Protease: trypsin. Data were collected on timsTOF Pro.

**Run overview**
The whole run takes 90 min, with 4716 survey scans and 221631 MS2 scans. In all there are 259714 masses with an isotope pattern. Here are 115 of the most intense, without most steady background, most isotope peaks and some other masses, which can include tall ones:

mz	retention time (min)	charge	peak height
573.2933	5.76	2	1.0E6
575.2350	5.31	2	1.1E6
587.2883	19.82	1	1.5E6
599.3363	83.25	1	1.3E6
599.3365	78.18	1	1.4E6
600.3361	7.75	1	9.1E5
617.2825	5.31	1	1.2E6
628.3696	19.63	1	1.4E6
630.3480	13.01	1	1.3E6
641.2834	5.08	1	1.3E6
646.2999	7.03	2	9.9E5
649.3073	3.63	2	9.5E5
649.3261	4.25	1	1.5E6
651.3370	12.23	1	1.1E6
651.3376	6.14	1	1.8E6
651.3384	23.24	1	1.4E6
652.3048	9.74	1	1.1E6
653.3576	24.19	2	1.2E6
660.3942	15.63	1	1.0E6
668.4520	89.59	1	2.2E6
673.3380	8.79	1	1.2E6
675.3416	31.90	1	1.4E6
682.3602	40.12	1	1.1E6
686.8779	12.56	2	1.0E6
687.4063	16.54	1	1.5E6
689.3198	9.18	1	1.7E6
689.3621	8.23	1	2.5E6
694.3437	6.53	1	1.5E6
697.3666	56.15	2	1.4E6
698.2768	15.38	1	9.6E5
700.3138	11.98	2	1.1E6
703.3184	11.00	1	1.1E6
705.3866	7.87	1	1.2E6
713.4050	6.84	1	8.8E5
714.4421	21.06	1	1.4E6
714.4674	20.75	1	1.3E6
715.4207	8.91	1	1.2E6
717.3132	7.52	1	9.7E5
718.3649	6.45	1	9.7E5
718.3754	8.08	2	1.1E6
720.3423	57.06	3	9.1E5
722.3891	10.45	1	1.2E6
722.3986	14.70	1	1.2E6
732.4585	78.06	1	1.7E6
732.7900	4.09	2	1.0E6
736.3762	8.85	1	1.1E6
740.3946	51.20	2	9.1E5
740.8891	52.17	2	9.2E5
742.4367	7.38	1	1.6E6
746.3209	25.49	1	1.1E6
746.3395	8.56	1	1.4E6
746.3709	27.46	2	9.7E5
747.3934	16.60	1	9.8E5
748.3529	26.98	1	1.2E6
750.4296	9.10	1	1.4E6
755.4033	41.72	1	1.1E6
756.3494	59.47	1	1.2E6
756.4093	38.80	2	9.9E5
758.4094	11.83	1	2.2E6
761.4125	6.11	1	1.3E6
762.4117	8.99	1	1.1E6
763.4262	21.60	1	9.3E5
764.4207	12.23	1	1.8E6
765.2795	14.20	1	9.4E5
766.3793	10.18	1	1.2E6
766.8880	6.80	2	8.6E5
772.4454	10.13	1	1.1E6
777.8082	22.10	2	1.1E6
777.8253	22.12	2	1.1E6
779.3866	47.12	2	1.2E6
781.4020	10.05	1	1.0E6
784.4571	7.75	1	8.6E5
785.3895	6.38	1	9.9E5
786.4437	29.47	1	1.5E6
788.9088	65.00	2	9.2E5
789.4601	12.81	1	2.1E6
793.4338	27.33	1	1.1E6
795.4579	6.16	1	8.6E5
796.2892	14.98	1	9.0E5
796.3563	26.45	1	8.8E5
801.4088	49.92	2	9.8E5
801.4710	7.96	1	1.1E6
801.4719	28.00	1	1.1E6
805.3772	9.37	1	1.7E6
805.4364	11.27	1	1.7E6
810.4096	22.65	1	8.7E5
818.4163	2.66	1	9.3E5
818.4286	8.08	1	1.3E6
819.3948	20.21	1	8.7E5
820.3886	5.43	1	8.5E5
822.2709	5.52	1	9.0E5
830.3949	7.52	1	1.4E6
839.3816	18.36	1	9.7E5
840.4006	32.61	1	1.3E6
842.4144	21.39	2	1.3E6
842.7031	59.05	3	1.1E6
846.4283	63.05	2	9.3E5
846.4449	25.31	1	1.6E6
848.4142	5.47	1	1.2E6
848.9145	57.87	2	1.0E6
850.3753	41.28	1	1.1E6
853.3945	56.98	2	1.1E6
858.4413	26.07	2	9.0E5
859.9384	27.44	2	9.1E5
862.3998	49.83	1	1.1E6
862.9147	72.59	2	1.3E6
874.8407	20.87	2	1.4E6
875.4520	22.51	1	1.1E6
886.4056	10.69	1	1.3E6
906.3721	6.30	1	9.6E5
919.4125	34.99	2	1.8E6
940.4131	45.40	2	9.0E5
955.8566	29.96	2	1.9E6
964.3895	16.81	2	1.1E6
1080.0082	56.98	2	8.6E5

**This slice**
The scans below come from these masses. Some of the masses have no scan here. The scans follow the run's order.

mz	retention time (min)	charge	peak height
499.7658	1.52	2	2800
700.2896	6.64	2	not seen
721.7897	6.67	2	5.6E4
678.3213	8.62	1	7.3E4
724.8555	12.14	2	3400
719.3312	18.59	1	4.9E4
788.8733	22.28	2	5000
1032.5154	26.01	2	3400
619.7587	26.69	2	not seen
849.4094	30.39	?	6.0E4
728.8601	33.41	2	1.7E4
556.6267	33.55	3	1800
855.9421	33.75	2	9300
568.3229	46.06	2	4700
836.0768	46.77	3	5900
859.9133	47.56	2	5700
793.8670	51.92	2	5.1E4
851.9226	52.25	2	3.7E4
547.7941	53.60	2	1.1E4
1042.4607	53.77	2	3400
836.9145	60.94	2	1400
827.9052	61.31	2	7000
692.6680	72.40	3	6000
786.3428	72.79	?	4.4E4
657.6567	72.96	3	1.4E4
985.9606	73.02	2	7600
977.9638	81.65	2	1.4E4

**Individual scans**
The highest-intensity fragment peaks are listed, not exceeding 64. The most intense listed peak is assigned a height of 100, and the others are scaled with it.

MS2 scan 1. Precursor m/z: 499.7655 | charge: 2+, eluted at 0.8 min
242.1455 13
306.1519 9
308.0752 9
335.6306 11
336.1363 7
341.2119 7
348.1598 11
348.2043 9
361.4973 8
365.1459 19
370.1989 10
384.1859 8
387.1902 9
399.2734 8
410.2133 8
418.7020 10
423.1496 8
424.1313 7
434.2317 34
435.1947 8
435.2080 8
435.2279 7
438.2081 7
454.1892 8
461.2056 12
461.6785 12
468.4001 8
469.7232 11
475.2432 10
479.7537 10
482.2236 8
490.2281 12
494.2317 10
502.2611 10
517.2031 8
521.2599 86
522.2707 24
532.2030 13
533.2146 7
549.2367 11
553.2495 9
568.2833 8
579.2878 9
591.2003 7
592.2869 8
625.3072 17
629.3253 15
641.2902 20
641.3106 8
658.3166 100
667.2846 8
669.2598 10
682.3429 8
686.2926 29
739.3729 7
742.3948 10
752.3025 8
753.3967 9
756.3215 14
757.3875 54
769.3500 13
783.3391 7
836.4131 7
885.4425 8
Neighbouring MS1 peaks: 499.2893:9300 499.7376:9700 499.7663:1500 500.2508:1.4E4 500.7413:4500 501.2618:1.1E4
Putative peptide: IQVHSTASR 99%
Fragment assignments: 658.3166 = y6, 521.2599 = y5, 757.3875 = y7, 434.2317 = y4, 641.2902 = y6-17, 242.1455 = b2, 370.1989 = y7-18^2, 885.4425 = y8, 341.2119 = b3, 739.3729 = y7-18

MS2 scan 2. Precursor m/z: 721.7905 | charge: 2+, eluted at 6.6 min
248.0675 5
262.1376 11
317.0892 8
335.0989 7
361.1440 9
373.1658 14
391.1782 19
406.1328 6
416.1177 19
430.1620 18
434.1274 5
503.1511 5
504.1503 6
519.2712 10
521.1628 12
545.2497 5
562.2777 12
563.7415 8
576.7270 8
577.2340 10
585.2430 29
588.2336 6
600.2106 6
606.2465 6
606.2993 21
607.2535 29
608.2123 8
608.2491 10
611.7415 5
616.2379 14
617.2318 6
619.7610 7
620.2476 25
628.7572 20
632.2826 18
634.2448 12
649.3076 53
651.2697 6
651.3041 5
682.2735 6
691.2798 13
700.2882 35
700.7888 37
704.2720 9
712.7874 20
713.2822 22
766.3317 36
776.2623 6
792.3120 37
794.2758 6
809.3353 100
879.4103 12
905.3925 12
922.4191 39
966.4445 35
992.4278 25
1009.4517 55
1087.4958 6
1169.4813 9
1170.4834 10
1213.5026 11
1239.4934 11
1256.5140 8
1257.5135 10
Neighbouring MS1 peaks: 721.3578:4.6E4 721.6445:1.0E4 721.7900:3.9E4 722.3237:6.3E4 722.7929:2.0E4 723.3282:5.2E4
Putative peptide: GESC[+57.0215]SLC[+57.0215]SK[+43.0058]EDK 90%
Fragment assignments: 809.3353 = y6, 1009.4517 = y8, 649.3076 = y5, 922.4191 = y7, 792.3120 = y6-17, 585.2430 = y9^2, 992.4278 = y8-17, 620.2476 = y10-17^2, 713.2822 = prec-17^2, 628.7572 = y10^2, 712.7874 = prec-18^2, 416.1177 = b4-18, 391.1782 = y3, 632.2826 = y5-17, 616.2379 = b6-18, 373.1658 = y3-18, 562.2777 = y4, 905.3925 = y7-17, 521.1628 = b5, 634.2448 = b6, 1239.4934 = y10-17, 262.1376 = y2, 1170.4834 = y9 iso1, 577.2340 = y9-17^2 iso1, 1257.5135 = y10 iso1, 1169.4813 = y9, 576.7270 = y9-17^2, 317.0892 = internal-SC[+57.0215]S-18, 1256.5140 = y10, 619.7610 = y10-18^2, 335.0989 = internal-SC[+57.0215]S, 406.1328 = a4, 606.2465 = a6, 794.2758 = b7, 776.2623 = b7-18, 434.1274 = b4, 248.0675 = internal-SC[+57.0215], 503.1511 = b5-18, 545.2497 = y4-17

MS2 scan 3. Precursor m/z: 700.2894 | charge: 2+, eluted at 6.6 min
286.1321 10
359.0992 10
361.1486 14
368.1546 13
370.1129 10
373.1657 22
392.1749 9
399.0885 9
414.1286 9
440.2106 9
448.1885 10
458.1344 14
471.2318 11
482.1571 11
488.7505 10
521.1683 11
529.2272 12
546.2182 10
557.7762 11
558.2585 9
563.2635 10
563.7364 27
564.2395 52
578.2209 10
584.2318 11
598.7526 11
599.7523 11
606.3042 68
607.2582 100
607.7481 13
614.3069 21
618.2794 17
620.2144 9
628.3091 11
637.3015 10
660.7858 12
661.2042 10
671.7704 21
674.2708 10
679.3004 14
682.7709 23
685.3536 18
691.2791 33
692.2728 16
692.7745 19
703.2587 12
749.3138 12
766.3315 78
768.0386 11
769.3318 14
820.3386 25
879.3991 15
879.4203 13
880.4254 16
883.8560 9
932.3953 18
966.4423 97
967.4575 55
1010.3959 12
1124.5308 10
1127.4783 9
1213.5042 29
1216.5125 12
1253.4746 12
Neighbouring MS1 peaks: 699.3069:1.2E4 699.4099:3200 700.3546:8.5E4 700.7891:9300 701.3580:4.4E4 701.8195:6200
Compared with scan 2, the neutral mass is about 43.00 Da lighter. The peaks in common include that scan's b5. Moved by the same mass, divided by the ion's charge: scan 2's y5 to 606.3042, y6 to 766.3315, y7 to 879.4203, y8 to 966.4423, y9^2 to 563.7364.
Putative peptide: GESC[+57.0215]SLC[+57.0215]SKEDK 99%
Fragment assignments: 607.2582 = y10^2, 966.4423 = y8, 766.3315 = y6, 606.3042 = y5, 691.2791 = prec-18^2, 1213.5042 = y10, 563.7364 = y9^2, 373.1657 = y3-18, 671.7704 = y11^2, 361.1486 = internal-C[+57.0215]SL, 879.4203 = y7, 1253.4746 = b11, 749.3138 = y6-17, 521.1683 = b5, 598.7526 = y10-17^2, 440.2106 = y7^2

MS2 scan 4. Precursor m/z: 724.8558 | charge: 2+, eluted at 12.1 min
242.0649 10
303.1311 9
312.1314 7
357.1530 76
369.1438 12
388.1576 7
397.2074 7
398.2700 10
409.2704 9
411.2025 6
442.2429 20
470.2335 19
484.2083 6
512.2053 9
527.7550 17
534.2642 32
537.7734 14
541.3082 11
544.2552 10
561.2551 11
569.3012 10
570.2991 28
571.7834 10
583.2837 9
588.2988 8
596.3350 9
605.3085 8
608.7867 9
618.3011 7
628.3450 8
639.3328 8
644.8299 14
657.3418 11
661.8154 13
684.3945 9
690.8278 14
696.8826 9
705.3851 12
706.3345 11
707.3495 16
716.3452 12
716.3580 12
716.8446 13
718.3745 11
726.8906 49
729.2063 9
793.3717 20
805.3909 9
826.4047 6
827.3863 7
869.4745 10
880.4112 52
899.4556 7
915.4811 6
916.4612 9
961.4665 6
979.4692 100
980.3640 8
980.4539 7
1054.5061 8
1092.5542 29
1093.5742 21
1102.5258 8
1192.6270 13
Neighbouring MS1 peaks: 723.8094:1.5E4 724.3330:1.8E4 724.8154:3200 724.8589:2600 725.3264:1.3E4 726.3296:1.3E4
Putative peptide: C[+57.0215]PVIVSSTAHYSK 99%
Fragment assignments: 979.4692 = y9, 357.1530 = b3, 880.4112 = y8, 534.2642 = y4, 1092.5542 = y10, 442.2429 = a4, 793.3717 = y7, 470.2335 = b4, 537.7734 = y10-18^2, 644.8299 = y12^2, 716.8446 = prec-17^2 iso1, 716.3452 = prec-17^2, 706.3345 = y6, 541.3082 = a5, 569.3012 = b5, 605.3085 = y5, 397.2074 = y3, 388.1576 = internal-HYS, 826.4047 = b8-18, 961.4665 = y9-18

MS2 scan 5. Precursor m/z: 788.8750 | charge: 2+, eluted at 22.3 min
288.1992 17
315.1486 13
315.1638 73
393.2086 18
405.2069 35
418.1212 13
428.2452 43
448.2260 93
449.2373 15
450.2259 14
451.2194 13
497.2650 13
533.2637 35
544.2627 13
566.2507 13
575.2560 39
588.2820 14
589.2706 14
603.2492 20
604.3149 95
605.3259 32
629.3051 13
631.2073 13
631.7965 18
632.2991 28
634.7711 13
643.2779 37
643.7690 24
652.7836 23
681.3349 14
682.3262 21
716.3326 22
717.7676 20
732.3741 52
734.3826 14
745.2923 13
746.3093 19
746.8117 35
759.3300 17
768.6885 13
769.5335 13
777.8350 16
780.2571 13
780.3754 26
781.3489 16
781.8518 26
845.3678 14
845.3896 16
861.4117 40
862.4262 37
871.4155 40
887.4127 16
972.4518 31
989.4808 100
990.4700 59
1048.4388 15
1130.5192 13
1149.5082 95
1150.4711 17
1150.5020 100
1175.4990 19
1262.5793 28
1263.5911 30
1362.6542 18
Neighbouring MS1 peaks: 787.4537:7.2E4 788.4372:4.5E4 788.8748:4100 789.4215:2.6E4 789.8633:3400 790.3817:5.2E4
Putative peptide: SQVLC[+57.0215]QEQGVC[+57.0215]IR 99%
Fragment assignments: 1150.5020 = y9 iso1, 989.4808 = y8, 604.3149 = y5, 1149.5082 = y9, 448.2260 = y3, 315.1638 = b3, 732.3741 = y6, 428.2452 = b4, 861.4117 = y7, 575.2560 = y9^2, 972.4518 = y8-17, 1263.5911 = y10 iso1, 632.2991 = y10^2 iso1, 1262.5793 = y10, 780.3754 = prec-17^2, 716.3326 = b6, 631.7965 = y10^2, 288.1992 = y2, 845.3896 = b7, 681.3349 = y11^2, 588.2820 = b5, 566.2507 = y9-18^2

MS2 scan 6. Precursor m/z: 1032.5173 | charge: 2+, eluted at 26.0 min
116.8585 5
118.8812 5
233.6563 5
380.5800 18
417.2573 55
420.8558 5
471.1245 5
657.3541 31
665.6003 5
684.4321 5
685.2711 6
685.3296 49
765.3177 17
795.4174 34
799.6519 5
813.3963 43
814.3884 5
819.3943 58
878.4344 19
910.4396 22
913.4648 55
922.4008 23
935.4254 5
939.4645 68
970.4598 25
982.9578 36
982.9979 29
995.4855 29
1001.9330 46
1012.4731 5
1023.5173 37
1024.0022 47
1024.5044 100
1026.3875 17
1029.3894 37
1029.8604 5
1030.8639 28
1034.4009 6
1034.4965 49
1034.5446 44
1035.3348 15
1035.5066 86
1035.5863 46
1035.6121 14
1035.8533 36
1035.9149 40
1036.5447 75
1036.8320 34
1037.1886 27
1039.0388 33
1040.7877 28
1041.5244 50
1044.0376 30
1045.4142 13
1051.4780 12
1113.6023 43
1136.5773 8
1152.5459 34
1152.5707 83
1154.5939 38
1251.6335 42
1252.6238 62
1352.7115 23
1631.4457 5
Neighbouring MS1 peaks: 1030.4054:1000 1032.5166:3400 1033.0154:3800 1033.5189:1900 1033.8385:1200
Putative peptide: VSQLQEQVELDQNHLQR 90%
Fragment assignments: 1024.5044 = b9-17, 1152.5707 = y9, 939.4645 = y15^2, 1252.6238 = b11-17, 1041.5244 = b9, 1024.0022 = prec-17^2, 813.3963 = b7, 1251.6335 = y10, 1154.5939 = b10, 1023.5173 = y8, 795.4174 = y6, 982.9979 = y16^2, 910.4396 = y7, 1136.5773 = b10-18

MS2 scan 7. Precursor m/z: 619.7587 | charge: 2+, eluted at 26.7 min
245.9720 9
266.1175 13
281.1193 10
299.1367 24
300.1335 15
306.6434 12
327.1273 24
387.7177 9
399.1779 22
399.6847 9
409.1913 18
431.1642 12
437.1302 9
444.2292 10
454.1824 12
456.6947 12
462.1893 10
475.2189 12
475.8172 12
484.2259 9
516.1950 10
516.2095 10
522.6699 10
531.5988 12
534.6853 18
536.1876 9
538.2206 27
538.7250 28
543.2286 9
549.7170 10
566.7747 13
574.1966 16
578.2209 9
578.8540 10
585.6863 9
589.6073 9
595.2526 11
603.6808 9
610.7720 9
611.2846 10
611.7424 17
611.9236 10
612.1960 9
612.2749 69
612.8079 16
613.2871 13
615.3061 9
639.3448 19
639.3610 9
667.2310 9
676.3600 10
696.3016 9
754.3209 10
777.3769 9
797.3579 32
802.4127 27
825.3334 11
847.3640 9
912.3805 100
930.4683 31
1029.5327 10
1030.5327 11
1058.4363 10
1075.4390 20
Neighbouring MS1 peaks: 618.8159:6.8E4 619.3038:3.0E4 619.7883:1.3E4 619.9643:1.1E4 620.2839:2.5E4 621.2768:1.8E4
Putative peptide: YYDGQHNDAR 99%
Fragment assignments: 912.3805 = y8, 612.2749 = y5, 797.3579 = y7, 538.7250 = y9^2 iso1, 538.2206 = y9^2, 327.1273 = b2, 299.1367 = a2, 399.1779 = y7^2, 1075.4390 = y9, 306.6434 = y5^2, 431.1642 = b7-17^2, 475.2189 = y4, 456.6947 = y8^2, 595.2526 = y5-17

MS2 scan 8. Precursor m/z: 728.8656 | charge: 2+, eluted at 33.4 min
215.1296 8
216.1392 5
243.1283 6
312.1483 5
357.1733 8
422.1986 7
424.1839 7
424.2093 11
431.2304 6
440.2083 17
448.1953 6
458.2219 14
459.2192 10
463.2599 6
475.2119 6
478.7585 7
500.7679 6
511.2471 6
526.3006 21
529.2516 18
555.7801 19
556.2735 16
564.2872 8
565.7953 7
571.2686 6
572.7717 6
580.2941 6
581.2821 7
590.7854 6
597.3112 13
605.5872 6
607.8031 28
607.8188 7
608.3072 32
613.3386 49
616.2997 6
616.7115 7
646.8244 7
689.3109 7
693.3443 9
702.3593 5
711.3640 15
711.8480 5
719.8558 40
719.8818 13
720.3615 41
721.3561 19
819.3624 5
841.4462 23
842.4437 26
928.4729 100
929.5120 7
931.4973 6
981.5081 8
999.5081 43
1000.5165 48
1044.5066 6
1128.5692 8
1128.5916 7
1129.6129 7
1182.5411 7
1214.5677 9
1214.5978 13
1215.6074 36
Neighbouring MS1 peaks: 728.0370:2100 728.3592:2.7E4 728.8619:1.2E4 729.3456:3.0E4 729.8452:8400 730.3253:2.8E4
Putative peptide: ELSQASLDSITHR 99%
Fragment assignments: 928.4729 = y8, 613.3386 = y5, 1000.5165 = y9 iso1, 999.5081 = y9, 720.3615 = prec-17^2, 719.8558 = prec-18^2, 608.3072 = y11^2 iso1, 607.8031 = y11^2, 841.4462 = y7, 526.3006 = y4, 555.7801 = y10-17^2, 529.2516 = b5, 440.2083 = b4-18, 711.3640 = b7-18, 458.2219 = b4, 1214.5978 = y11, 981.5081 = y9-18, 564.2872 = y10^2, 243.1283 = b2, 1044.5066 = b10, 511.2471 = b5-18, 312.1483 = b3-18

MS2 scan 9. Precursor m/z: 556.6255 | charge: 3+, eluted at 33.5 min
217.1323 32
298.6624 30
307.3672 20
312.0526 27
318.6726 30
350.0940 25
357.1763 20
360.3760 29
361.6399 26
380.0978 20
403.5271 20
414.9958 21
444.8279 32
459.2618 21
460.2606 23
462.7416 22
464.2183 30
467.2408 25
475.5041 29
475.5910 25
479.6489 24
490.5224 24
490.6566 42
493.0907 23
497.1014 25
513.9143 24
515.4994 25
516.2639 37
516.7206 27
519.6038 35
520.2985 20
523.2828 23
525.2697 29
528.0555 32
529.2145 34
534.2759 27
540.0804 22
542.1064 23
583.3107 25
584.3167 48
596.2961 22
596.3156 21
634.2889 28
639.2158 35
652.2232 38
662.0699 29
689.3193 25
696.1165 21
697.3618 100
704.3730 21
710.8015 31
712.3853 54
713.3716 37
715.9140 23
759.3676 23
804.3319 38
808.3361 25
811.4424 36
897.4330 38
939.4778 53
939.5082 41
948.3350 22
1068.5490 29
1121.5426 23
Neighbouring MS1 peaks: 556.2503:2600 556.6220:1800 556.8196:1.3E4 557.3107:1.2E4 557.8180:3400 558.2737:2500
Putative peptide: LMKEVQEITHNVAR 90%
Fragment assignments: 697.3618 = y6, 712.3853 = y12^2, 584.3167 = b5-17, 939.5082 = y8, 217.1323 = a2, 298.6624 = y5^2, 525.2697 = y9-18^2, 534.2759 = y9^2, 583.3107 = b5-18, 596.2961 = b10-18^2, 596.3156 = y5, 459.2618 = y4

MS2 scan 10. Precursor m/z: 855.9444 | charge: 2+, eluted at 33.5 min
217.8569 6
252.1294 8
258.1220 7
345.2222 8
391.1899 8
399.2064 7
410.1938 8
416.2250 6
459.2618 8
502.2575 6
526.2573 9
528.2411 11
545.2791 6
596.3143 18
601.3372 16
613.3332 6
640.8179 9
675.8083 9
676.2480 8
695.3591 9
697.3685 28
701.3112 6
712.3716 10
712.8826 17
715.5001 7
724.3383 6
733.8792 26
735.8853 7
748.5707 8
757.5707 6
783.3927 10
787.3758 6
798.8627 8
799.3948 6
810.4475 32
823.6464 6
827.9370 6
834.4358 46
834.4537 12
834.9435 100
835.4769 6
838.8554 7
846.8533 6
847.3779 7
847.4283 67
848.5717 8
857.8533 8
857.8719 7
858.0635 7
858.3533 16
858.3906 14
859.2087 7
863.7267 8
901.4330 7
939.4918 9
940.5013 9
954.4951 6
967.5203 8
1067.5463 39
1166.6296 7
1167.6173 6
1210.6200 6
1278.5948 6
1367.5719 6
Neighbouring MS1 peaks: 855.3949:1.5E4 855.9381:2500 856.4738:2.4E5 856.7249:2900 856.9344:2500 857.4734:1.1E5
Putative peptide: unidentified

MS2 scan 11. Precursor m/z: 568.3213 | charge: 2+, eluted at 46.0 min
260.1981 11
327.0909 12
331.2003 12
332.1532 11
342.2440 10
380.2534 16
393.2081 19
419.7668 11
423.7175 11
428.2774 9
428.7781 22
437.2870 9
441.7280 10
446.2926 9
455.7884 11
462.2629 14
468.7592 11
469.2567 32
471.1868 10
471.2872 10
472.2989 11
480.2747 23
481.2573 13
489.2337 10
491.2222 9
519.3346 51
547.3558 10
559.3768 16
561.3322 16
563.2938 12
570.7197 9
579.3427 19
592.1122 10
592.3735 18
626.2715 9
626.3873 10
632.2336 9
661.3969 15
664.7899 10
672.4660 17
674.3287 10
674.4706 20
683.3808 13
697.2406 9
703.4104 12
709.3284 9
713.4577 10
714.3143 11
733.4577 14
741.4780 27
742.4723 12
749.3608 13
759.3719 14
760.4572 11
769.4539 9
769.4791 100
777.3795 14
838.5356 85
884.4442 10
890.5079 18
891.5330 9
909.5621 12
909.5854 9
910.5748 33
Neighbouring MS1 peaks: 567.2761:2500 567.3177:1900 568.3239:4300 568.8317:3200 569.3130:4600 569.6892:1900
Putative peptide: KAPS[+79.9663]ILSLVK 55%; alternatively KAPS[+79.9663]LLSVLK 15%; alternatively KAPS[+79.9663]ILSVLK 15%
Fragment assignments for the first candidate: 838.5356 = y8-98, 519.3346 = prec-98^2, 741.4780 = y7-98, 592.3735 = b6-98, 672.4660 = y6, 559.3768 = y5, 777.3795 = b7, 759.3719 = b7-18, 909.5621 = y9-98, 468.7592 = y8^2, 419.7668 = y8-98^2, 428.2774 = y4-18, 446.2926 = y4, 491.2222 = internal-PS[+79.9663]IL

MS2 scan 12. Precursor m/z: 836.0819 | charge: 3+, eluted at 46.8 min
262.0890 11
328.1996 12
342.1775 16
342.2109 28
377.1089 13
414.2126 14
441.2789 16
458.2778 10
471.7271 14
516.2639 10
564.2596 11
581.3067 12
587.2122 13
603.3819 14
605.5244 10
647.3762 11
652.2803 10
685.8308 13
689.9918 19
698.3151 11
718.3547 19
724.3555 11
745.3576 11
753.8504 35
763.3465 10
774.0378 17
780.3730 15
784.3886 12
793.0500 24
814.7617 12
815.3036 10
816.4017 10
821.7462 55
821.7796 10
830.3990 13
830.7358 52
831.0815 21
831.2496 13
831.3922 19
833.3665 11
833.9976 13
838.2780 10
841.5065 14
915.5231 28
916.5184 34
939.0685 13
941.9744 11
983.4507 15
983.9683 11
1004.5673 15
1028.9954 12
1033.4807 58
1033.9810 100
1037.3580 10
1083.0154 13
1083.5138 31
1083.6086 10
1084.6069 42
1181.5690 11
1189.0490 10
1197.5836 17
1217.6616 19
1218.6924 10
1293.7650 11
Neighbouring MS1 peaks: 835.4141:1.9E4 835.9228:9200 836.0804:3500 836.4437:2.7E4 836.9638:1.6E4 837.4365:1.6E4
Putative peptide: IGK[+43.0058]VTSEELHYFVQNHFTSAR 35%
Fragment assignments: 1033.9810 = y17^2 iso1, 1033.4807 = y17^2, 753.8504 = y12^2, 1083.5138 = y18^2 iso1, 342.2109 = b3, 718.3547 = y6, 441.2789 = b4, 471.7271 = y8-18^2, 830.3990 = prec-17^3, 1083.0154 = y18^2, 581.3067 = y5, 724.3555 = b12^2, 745.3576 = y12-17^2

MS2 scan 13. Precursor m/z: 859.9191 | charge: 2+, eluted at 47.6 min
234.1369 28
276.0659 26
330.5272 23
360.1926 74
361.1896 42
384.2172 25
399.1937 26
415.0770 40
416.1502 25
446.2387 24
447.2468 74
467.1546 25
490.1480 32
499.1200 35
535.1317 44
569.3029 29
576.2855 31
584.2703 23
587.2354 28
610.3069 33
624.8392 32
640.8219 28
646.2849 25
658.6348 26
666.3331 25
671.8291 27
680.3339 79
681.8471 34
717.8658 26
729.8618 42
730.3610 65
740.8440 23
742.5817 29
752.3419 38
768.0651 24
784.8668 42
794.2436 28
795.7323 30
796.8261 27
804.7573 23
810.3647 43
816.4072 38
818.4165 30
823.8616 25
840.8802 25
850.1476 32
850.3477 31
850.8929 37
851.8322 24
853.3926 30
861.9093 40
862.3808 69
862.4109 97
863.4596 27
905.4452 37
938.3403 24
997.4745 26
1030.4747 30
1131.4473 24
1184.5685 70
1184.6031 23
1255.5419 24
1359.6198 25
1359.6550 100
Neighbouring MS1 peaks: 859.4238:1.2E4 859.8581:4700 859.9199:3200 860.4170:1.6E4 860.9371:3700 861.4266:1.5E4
Putative peptide: LM[+15.9949]VPEDISELETAQK 90%
Fragment assignments: 1359.6550 = y12, 680.3339 = y12^2, 447.2468 = y4, 360.1926 = b3, 730.3610 = y13^2 iso1, 729.8618 = y13^2, 905.4452 = y8, 576.2855 = y5, 1030.4747 = b9, 818.4165 = y7, 671.8291 = y12-17^2

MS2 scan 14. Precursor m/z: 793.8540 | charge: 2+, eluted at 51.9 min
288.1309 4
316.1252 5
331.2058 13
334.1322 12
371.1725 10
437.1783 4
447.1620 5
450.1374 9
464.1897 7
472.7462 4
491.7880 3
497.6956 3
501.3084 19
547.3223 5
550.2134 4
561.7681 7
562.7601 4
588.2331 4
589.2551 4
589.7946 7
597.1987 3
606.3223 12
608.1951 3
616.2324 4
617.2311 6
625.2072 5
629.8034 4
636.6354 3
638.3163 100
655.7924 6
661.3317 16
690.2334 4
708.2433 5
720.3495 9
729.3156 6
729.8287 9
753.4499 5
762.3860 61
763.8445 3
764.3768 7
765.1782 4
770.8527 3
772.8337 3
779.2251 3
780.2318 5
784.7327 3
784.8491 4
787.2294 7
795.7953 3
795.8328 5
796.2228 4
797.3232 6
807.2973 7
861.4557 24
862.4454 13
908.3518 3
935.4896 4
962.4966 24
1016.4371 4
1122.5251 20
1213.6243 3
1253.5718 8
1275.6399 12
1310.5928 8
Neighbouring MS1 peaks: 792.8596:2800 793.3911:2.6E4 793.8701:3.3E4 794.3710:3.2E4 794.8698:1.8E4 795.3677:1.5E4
Putative peptide: EFGMC[+57.0215]TVTC[+57.0215]GIGVR 99%
Fragment assignments: 762.3860 = y7, 962.4966 = y9, 861.4557 = y8, 1122.5251 = y10, 501.3084 = y5, 661.3317 = y6, 331.2058 = y3, 334.1322 = b3, 1310.5928 = y12, 1253.5718 = y11, 561.7681 = y10^2, 807.2973 = b7-18, 655.7924 = y12^2, 316.1252 = b3-18, 708.2433 = b6-18, 625.2072 = b5, 447.1620 = b4-18, 784.8491 = prec-18^2, 472.7462 = y9-18^2, 908.3518 = b8-18

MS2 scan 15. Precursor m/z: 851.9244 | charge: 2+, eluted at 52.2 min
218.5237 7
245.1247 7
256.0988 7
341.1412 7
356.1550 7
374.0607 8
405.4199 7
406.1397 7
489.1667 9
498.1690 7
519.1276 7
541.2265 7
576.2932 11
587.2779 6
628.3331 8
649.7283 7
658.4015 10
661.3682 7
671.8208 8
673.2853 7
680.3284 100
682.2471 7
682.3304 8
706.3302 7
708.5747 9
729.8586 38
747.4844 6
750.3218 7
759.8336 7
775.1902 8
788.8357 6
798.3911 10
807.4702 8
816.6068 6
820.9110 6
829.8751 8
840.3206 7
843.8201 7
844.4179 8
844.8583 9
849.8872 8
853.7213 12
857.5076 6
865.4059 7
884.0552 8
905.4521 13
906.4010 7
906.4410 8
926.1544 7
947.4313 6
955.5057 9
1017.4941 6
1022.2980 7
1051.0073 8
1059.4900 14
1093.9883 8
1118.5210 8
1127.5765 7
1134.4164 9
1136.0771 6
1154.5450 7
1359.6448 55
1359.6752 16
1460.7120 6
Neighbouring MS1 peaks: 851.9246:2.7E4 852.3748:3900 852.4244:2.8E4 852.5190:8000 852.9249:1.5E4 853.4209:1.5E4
Against scan 13, this peptide measures about 15.99 Da lighter. Shared peaks include scan 13's y5, y8, y12, y12^2 and y13^2.
Putative peptide: LMVPEDISELETAQK 90%
Fragment assignments: 680.3284 = y12^2, 729.8586 = y13^2, 1359.6752 = y12, 905.4521 = y8, 576.2932 = y5, 798.3911 = b7, 671.8208 = y12-17^2, 245.1247 = b2, 1127.5765 = b10

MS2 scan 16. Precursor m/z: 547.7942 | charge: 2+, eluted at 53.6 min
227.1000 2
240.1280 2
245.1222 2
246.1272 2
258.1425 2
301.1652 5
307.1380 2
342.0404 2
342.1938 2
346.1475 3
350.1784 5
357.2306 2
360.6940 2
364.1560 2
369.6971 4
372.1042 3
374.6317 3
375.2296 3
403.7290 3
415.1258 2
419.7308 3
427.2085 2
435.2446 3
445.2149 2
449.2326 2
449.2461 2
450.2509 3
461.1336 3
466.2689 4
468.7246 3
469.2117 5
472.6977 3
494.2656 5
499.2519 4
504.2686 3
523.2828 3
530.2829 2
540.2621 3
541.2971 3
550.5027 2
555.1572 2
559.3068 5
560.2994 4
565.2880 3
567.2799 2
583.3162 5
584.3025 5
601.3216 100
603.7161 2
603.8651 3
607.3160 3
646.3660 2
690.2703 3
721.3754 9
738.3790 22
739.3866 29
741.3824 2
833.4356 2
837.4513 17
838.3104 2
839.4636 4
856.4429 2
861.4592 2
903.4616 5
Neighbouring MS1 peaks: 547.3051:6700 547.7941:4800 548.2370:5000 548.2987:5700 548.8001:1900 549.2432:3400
Putative peptide: SGIVHPELSR 50%; alternatively SGLVHPELSR 50%
Leucine and isoleucine cannot be told apart here.
Fragment assignments for the first candidate: 601.3216 = y5, 738.3790 = y6, 837.4513 = y7, 584.3025 = y5-17, 494.2656 = b5, 301.1652 = y5^2, 583.3162 = y5-18, 369.6971 = y6^2, 466.2689 = a5, 375.2296 = y3, 346.1475 = internal-HPE-18, 504.2686 = y4, 357.2306 = y3-18, 258.1425 = b3, 833.4356 = b8, 240.1280 = b3-18, 227.1000 = internal-PE, 364.1560 = internal-HPE, 360.6940 = y6-18^2, 245.1222 = y2-17

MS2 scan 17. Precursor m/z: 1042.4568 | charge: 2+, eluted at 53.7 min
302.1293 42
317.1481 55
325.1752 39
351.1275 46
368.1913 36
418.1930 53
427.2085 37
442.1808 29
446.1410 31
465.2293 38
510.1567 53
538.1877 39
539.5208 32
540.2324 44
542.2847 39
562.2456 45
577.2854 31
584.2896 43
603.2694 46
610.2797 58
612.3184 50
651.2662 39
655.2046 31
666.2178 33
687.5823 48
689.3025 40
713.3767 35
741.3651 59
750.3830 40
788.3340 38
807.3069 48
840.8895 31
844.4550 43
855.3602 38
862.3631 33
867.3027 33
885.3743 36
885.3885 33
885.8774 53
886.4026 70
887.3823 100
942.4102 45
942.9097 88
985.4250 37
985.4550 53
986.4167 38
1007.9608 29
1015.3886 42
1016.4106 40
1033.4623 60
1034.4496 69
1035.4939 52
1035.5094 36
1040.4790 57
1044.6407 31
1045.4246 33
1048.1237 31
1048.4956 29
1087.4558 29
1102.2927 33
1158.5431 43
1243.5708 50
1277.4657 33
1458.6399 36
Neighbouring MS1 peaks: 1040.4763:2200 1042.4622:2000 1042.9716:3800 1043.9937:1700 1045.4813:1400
Putative peptide: LSNPSELDELMSEEAYEK 75%
Fragment assignments: 942.9097 = y16^2 iso1, 1033.4623 = prec-18^2, 741.3651 = b7, 610.2797 = b6-18, 985.4550 = b9, 942.4102 = y16^2, 986.4167 = y8, 855.3602 = y7, 713.3767 = a7, 885.3885 = y15^2

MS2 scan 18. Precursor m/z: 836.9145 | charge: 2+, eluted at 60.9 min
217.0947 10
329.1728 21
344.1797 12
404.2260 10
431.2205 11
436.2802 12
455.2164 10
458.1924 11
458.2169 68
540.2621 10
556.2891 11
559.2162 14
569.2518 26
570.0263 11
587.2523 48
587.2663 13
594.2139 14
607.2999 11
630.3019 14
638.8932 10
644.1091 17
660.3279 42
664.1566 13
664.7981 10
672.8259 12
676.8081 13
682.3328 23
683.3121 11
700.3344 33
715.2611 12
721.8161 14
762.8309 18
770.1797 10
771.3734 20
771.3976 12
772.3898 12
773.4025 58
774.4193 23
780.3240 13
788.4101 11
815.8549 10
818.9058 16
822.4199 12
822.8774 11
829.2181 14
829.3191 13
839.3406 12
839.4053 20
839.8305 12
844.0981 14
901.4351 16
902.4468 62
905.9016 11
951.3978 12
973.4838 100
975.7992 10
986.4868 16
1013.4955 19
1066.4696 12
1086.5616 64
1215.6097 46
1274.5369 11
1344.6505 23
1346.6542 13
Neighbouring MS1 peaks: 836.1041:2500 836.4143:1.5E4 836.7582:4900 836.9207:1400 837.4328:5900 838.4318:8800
Putative peptide: NTLEEIAELQEDIR 99%
Fragment assignments: 973.4838 = y8, 458.2169 = b4, 1086.5616 = y9, 902.4468 = y7, 773.4025 = y6, 1215.6097 = y10, 660.3279 = y5, 700.3344 = b6, 569.2518 = b5-18, 682.3328 = b6-18, 1344.6505 = y11, 329.1728 = b3, 1013.4955 = b9, 587.2663 = b5, 344.1797 = internal-TLE, 672.8259 = y11^2, 771.3976 = b7, 683.3121 = b6-17

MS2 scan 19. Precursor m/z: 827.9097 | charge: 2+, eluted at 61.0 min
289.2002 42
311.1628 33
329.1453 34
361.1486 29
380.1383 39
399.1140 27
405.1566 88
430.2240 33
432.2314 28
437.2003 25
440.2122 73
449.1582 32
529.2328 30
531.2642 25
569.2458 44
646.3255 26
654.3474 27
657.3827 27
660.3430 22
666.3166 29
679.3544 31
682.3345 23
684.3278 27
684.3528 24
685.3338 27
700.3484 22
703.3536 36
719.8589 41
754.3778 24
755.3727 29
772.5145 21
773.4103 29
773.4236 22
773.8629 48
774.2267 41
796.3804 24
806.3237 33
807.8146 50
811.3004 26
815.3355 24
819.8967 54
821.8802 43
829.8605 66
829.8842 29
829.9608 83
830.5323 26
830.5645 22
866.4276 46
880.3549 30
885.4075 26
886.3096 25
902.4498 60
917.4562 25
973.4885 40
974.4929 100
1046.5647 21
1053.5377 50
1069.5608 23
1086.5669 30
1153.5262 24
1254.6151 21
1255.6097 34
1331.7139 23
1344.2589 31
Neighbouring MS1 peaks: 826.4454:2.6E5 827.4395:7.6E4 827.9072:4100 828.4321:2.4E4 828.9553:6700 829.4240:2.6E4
Putative peptide: NT[-18.0106]LEEIAELQEDIR 20%; alternatively NTLE[-18.0106]EIAELQEDIR 15%
Localization is not certain.
Fragment assignments for the first candidate: 440.2122 = b4, 902.4498 = y7, 569.2458 = b5, 973.4885 = y8, 1086.5669 = y9, 773.4103 = y6, 682.3345 = b6, 1069.5608 = y9-17

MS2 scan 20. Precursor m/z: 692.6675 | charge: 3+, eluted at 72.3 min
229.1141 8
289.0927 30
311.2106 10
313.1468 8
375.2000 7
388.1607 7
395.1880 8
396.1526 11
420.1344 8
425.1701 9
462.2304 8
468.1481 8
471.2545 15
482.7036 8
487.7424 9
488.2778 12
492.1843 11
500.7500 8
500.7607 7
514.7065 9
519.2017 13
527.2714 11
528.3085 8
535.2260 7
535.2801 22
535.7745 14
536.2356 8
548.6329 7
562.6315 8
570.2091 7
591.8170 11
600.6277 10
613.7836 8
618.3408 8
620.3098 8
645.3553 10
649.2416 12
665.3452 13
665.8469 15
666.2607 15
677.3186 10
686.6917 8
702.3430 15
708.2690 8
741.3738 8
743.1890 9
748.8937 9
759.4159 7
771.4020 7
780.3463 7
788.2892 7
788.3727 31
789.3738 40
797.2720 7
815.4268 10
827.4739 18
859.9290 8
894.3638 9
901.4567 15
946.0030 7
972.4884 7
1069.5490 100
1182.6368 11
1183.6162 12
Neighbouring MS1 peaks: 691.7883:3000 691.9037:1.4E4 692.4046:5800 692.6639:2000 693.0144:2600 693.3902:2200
Putative peptide: DIMC[+57.0215]QVFLPALSFNQHR 90%
Fragment assignments: 1069.5490 = y9, 788.3727 = y6, 535.2801 = y9^2, 901.4567 = y7, 665.8469 = y11^2 iso1, 519.2017 = internal-MC[+57.0215]QV, 665.3452 = y11^2, 591.8170 = y10^2, 1182.6368 = y10, 894.3638 = b7, 462.2304 = internal-LSFN, 229.1141 = b2, 420.1344 = internal-MC[+57.0215]Q, 535.2260 = internal-C[+57.0215]QVF, 375.2000 = internal-QVF, 388.1607 = internal-C[+57.0215]QV, 972.4884 = y8

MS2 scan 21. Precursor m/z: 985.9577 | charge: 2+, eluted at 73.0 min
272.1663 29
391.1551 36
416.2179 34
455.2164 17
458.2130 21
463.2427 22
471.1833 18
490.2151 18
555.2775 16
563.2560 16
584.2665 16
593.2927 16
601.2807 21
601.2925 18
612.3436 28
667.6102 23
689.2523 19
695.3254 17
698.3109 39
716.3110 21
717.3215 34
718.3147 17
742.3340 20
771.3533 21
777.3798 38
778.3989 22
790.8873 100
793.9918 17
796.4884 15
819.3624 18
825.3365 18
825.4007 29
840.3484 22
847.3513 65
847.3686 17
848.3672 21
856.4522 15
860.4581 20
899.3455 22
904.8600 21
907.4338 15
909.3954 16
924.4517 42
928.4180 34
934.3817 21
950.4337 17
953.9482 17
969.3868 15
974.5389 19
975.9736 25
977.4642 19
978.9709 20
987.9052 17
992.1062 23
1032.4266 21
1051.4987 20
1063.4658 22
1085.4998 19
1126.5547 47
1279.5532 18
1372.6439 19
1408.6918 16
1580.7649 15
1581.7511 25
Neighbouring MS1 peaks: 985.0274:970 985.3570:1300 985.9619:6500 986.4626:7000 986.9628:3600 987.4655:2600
Putative peptide: FNEPLDMSLFTLM[+15.9949]GSPR 99%
Fragment assignments: 790.8873 = y14^2, 924.4517 = y8, 698.3109 = b6-18, 777.3798 = y7, 391.1551 = b3, 416.2179 = y4, 272.1663 = y2, 612.3436 = y6-64, 716.3110 = b6, 934.3817 = b8, 860.4581 = y8-64, 977.4642 = prec-17^2, 819.3624 = a7, 471.1833 = b4-17, 601.2925 = b5, 847.3686 = b7, 563.2560 = y5, 584.2665 = b5-17, 1408.6918 = b12, 907.4338 = y8-17, 1580.7649 = y14

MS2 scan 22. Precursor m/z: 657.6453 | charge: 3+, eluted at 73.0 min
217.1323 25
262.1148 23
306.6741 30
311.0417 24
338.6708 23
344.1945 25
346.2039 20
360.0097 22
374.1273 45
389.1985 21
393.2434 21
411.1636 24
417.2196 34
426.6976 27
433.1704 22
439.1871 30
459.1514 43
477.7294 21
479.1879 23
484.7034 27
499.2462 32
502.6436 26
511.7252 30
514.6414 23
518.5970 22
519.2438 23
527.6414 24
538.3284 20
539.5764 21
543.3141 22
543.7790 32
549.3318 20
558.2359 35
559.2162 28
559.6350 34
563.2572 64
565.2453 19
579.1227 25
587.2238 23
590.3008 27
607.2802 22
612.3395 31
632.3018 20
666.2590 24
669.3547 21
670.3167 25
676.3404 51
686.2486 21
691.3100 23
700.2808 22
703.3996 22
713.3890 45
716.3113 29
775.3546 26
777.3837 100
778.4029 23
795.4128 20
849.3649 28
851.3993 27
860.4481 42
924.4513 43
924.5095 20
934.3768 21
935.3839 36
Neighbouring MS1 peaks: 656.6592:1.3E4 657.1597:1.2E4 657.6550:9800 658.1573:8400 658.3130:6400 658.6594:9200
The same neutral mass as scan 21, in a different charge state and at about the same time. Shared peaks include scan 21's b6, b8, y5, y7 and y8.
Putative peptide: FNEPLDMSLFTLM[+15.9949]GSPR 90%
Fragment assignments: 777.3837 = y7, 563.2572 = y5, 676.3404 = y6, 374.1273 = b3-17, 713.3890 = y7-64, 924.4513 = y8, 860.4481 = y8-64, 612.3395 = y6-64, 306.6741 = y6-64^2, 716.3113 = b6, 338.6708 = y6^2, 262.1148 = b2, 389.1985 = y7^2, 934.3768 = b8

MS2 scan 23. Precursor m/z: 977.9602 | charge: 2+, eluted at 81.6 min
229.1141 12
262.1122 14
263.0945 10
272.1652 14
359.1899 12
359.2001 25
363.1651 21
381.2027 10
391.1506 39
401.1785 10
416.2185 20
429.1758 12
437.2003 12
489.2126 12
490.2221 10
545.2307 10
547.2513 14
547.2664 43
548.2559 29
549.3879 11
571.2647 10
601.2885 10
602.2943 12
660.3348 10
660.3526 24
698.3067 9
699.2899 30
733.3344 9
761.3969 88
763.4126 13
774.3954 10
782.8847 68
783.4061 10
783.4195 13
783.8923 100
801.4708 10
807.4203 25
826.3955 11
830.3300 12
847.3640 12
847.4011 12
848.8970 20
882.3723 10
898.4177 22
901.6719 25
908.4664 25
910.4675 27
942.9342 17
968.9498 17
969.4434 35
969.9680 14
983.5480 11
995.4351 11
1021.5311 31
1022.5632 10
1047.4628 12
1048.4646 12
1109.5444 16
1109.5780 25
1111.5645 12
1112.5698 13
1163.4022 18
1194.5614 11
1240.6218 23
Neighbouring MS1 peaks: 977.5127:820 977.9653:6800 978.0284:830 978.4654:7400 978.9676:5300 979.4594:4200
Compared with scan 21, this peptide measures about 16.00 Da lighter. Shared peaks include that scan's b3, b5, b7, y2 and y4. Shifted by that mass, divided by the ion's charge: that scan's y5 to 547.2664, y7 to 761.3969, y8 to 908.4664, y14^2 to 782.8847.
Putative peptide: FNEPLDMSLFTLMGSPR 99%
Fragment assignments: 761.3969 = y7, 782.8847 = y14^2, 547.2664 = y5, 391.1506 = b3, 969.4434 = prec-17^2, 1021.5311 = y9, 699.2899 = b6-17, 359.2001 = y3, 908.4664 = y8, 660.3526 = y6, 363.1651 = a3, 416.2185 = y4, 968.9498 = prec-18^2, 272.1652 = y2, 262.1122 = b2, 830.3300 = b7-17, 847.4011 = y15^2, 1048.4646 = b9 iso1, 229.1141 = internal-LD, 847.3640 = b7, 1047.4628 = b9, 1194.5614 = b10, 601.2885 = b5, 774.3954 = y14-17^2, 698.3067 = b6-18

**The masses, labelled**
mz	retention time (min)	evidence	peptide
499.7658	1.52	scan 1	IQVHSTASR
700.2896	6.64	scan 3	GESC[+57.0215]SLC[+57.0215]SKEDK
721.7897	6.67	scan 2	GESC[+57.0215]SLC[+57.0215]SK[+43.0058]EDK
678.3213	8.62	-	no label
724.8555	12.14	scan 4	C[+57.0215]PVIVSSTAHYSK
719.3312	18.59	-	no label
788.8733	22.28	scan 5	SQVLC[+57.0215]QEQGVC[+57.0215]IR
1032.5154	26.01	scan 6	VSQLQEQVELDQNHLQR
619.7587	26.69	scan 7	YYDGQHNDAR
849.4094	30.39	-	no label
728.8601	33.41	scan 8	ELSQASLDSITHR
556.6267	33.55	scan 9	LMKEVQEITHNVAR
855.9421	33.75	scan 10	no label
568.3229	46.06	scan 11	KAPS[+79.9663]ILSLVK (uncertain)
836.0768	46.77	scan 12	IGK[+43.0058]VTSEELHYFVQNHFTSAR (only a guess)
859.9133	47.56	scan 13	LM[+15.9949]VPEDISELETAQK
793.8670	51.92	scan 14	EFGMC[+57.0215]TVTC[+57.0215]GIGVR
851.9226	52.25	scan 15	LMVPEDISELETAQK
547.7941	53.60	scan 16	SGIVHPELSR (I or L uncertain)
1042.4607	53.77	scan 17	LSNPSELDELMSEEAYEK (uncertain)
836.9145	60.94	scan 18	NTLEEIAELQEDIR
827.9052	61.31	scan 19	NT[-18.0106]LEEIAELQEDIR (only a guess)
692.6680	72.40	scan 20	DIMC[+57.0215]QVFLPALSFNQHR
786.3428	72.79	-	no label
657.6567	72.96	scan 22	FNEPLDMSLFTLM[+15.9949]GSPR
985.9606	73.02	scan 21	FNEPLDMSLFTLM[+15.9949]GSPR
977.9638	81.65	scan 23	FNEPLDMSLFTLMGSPR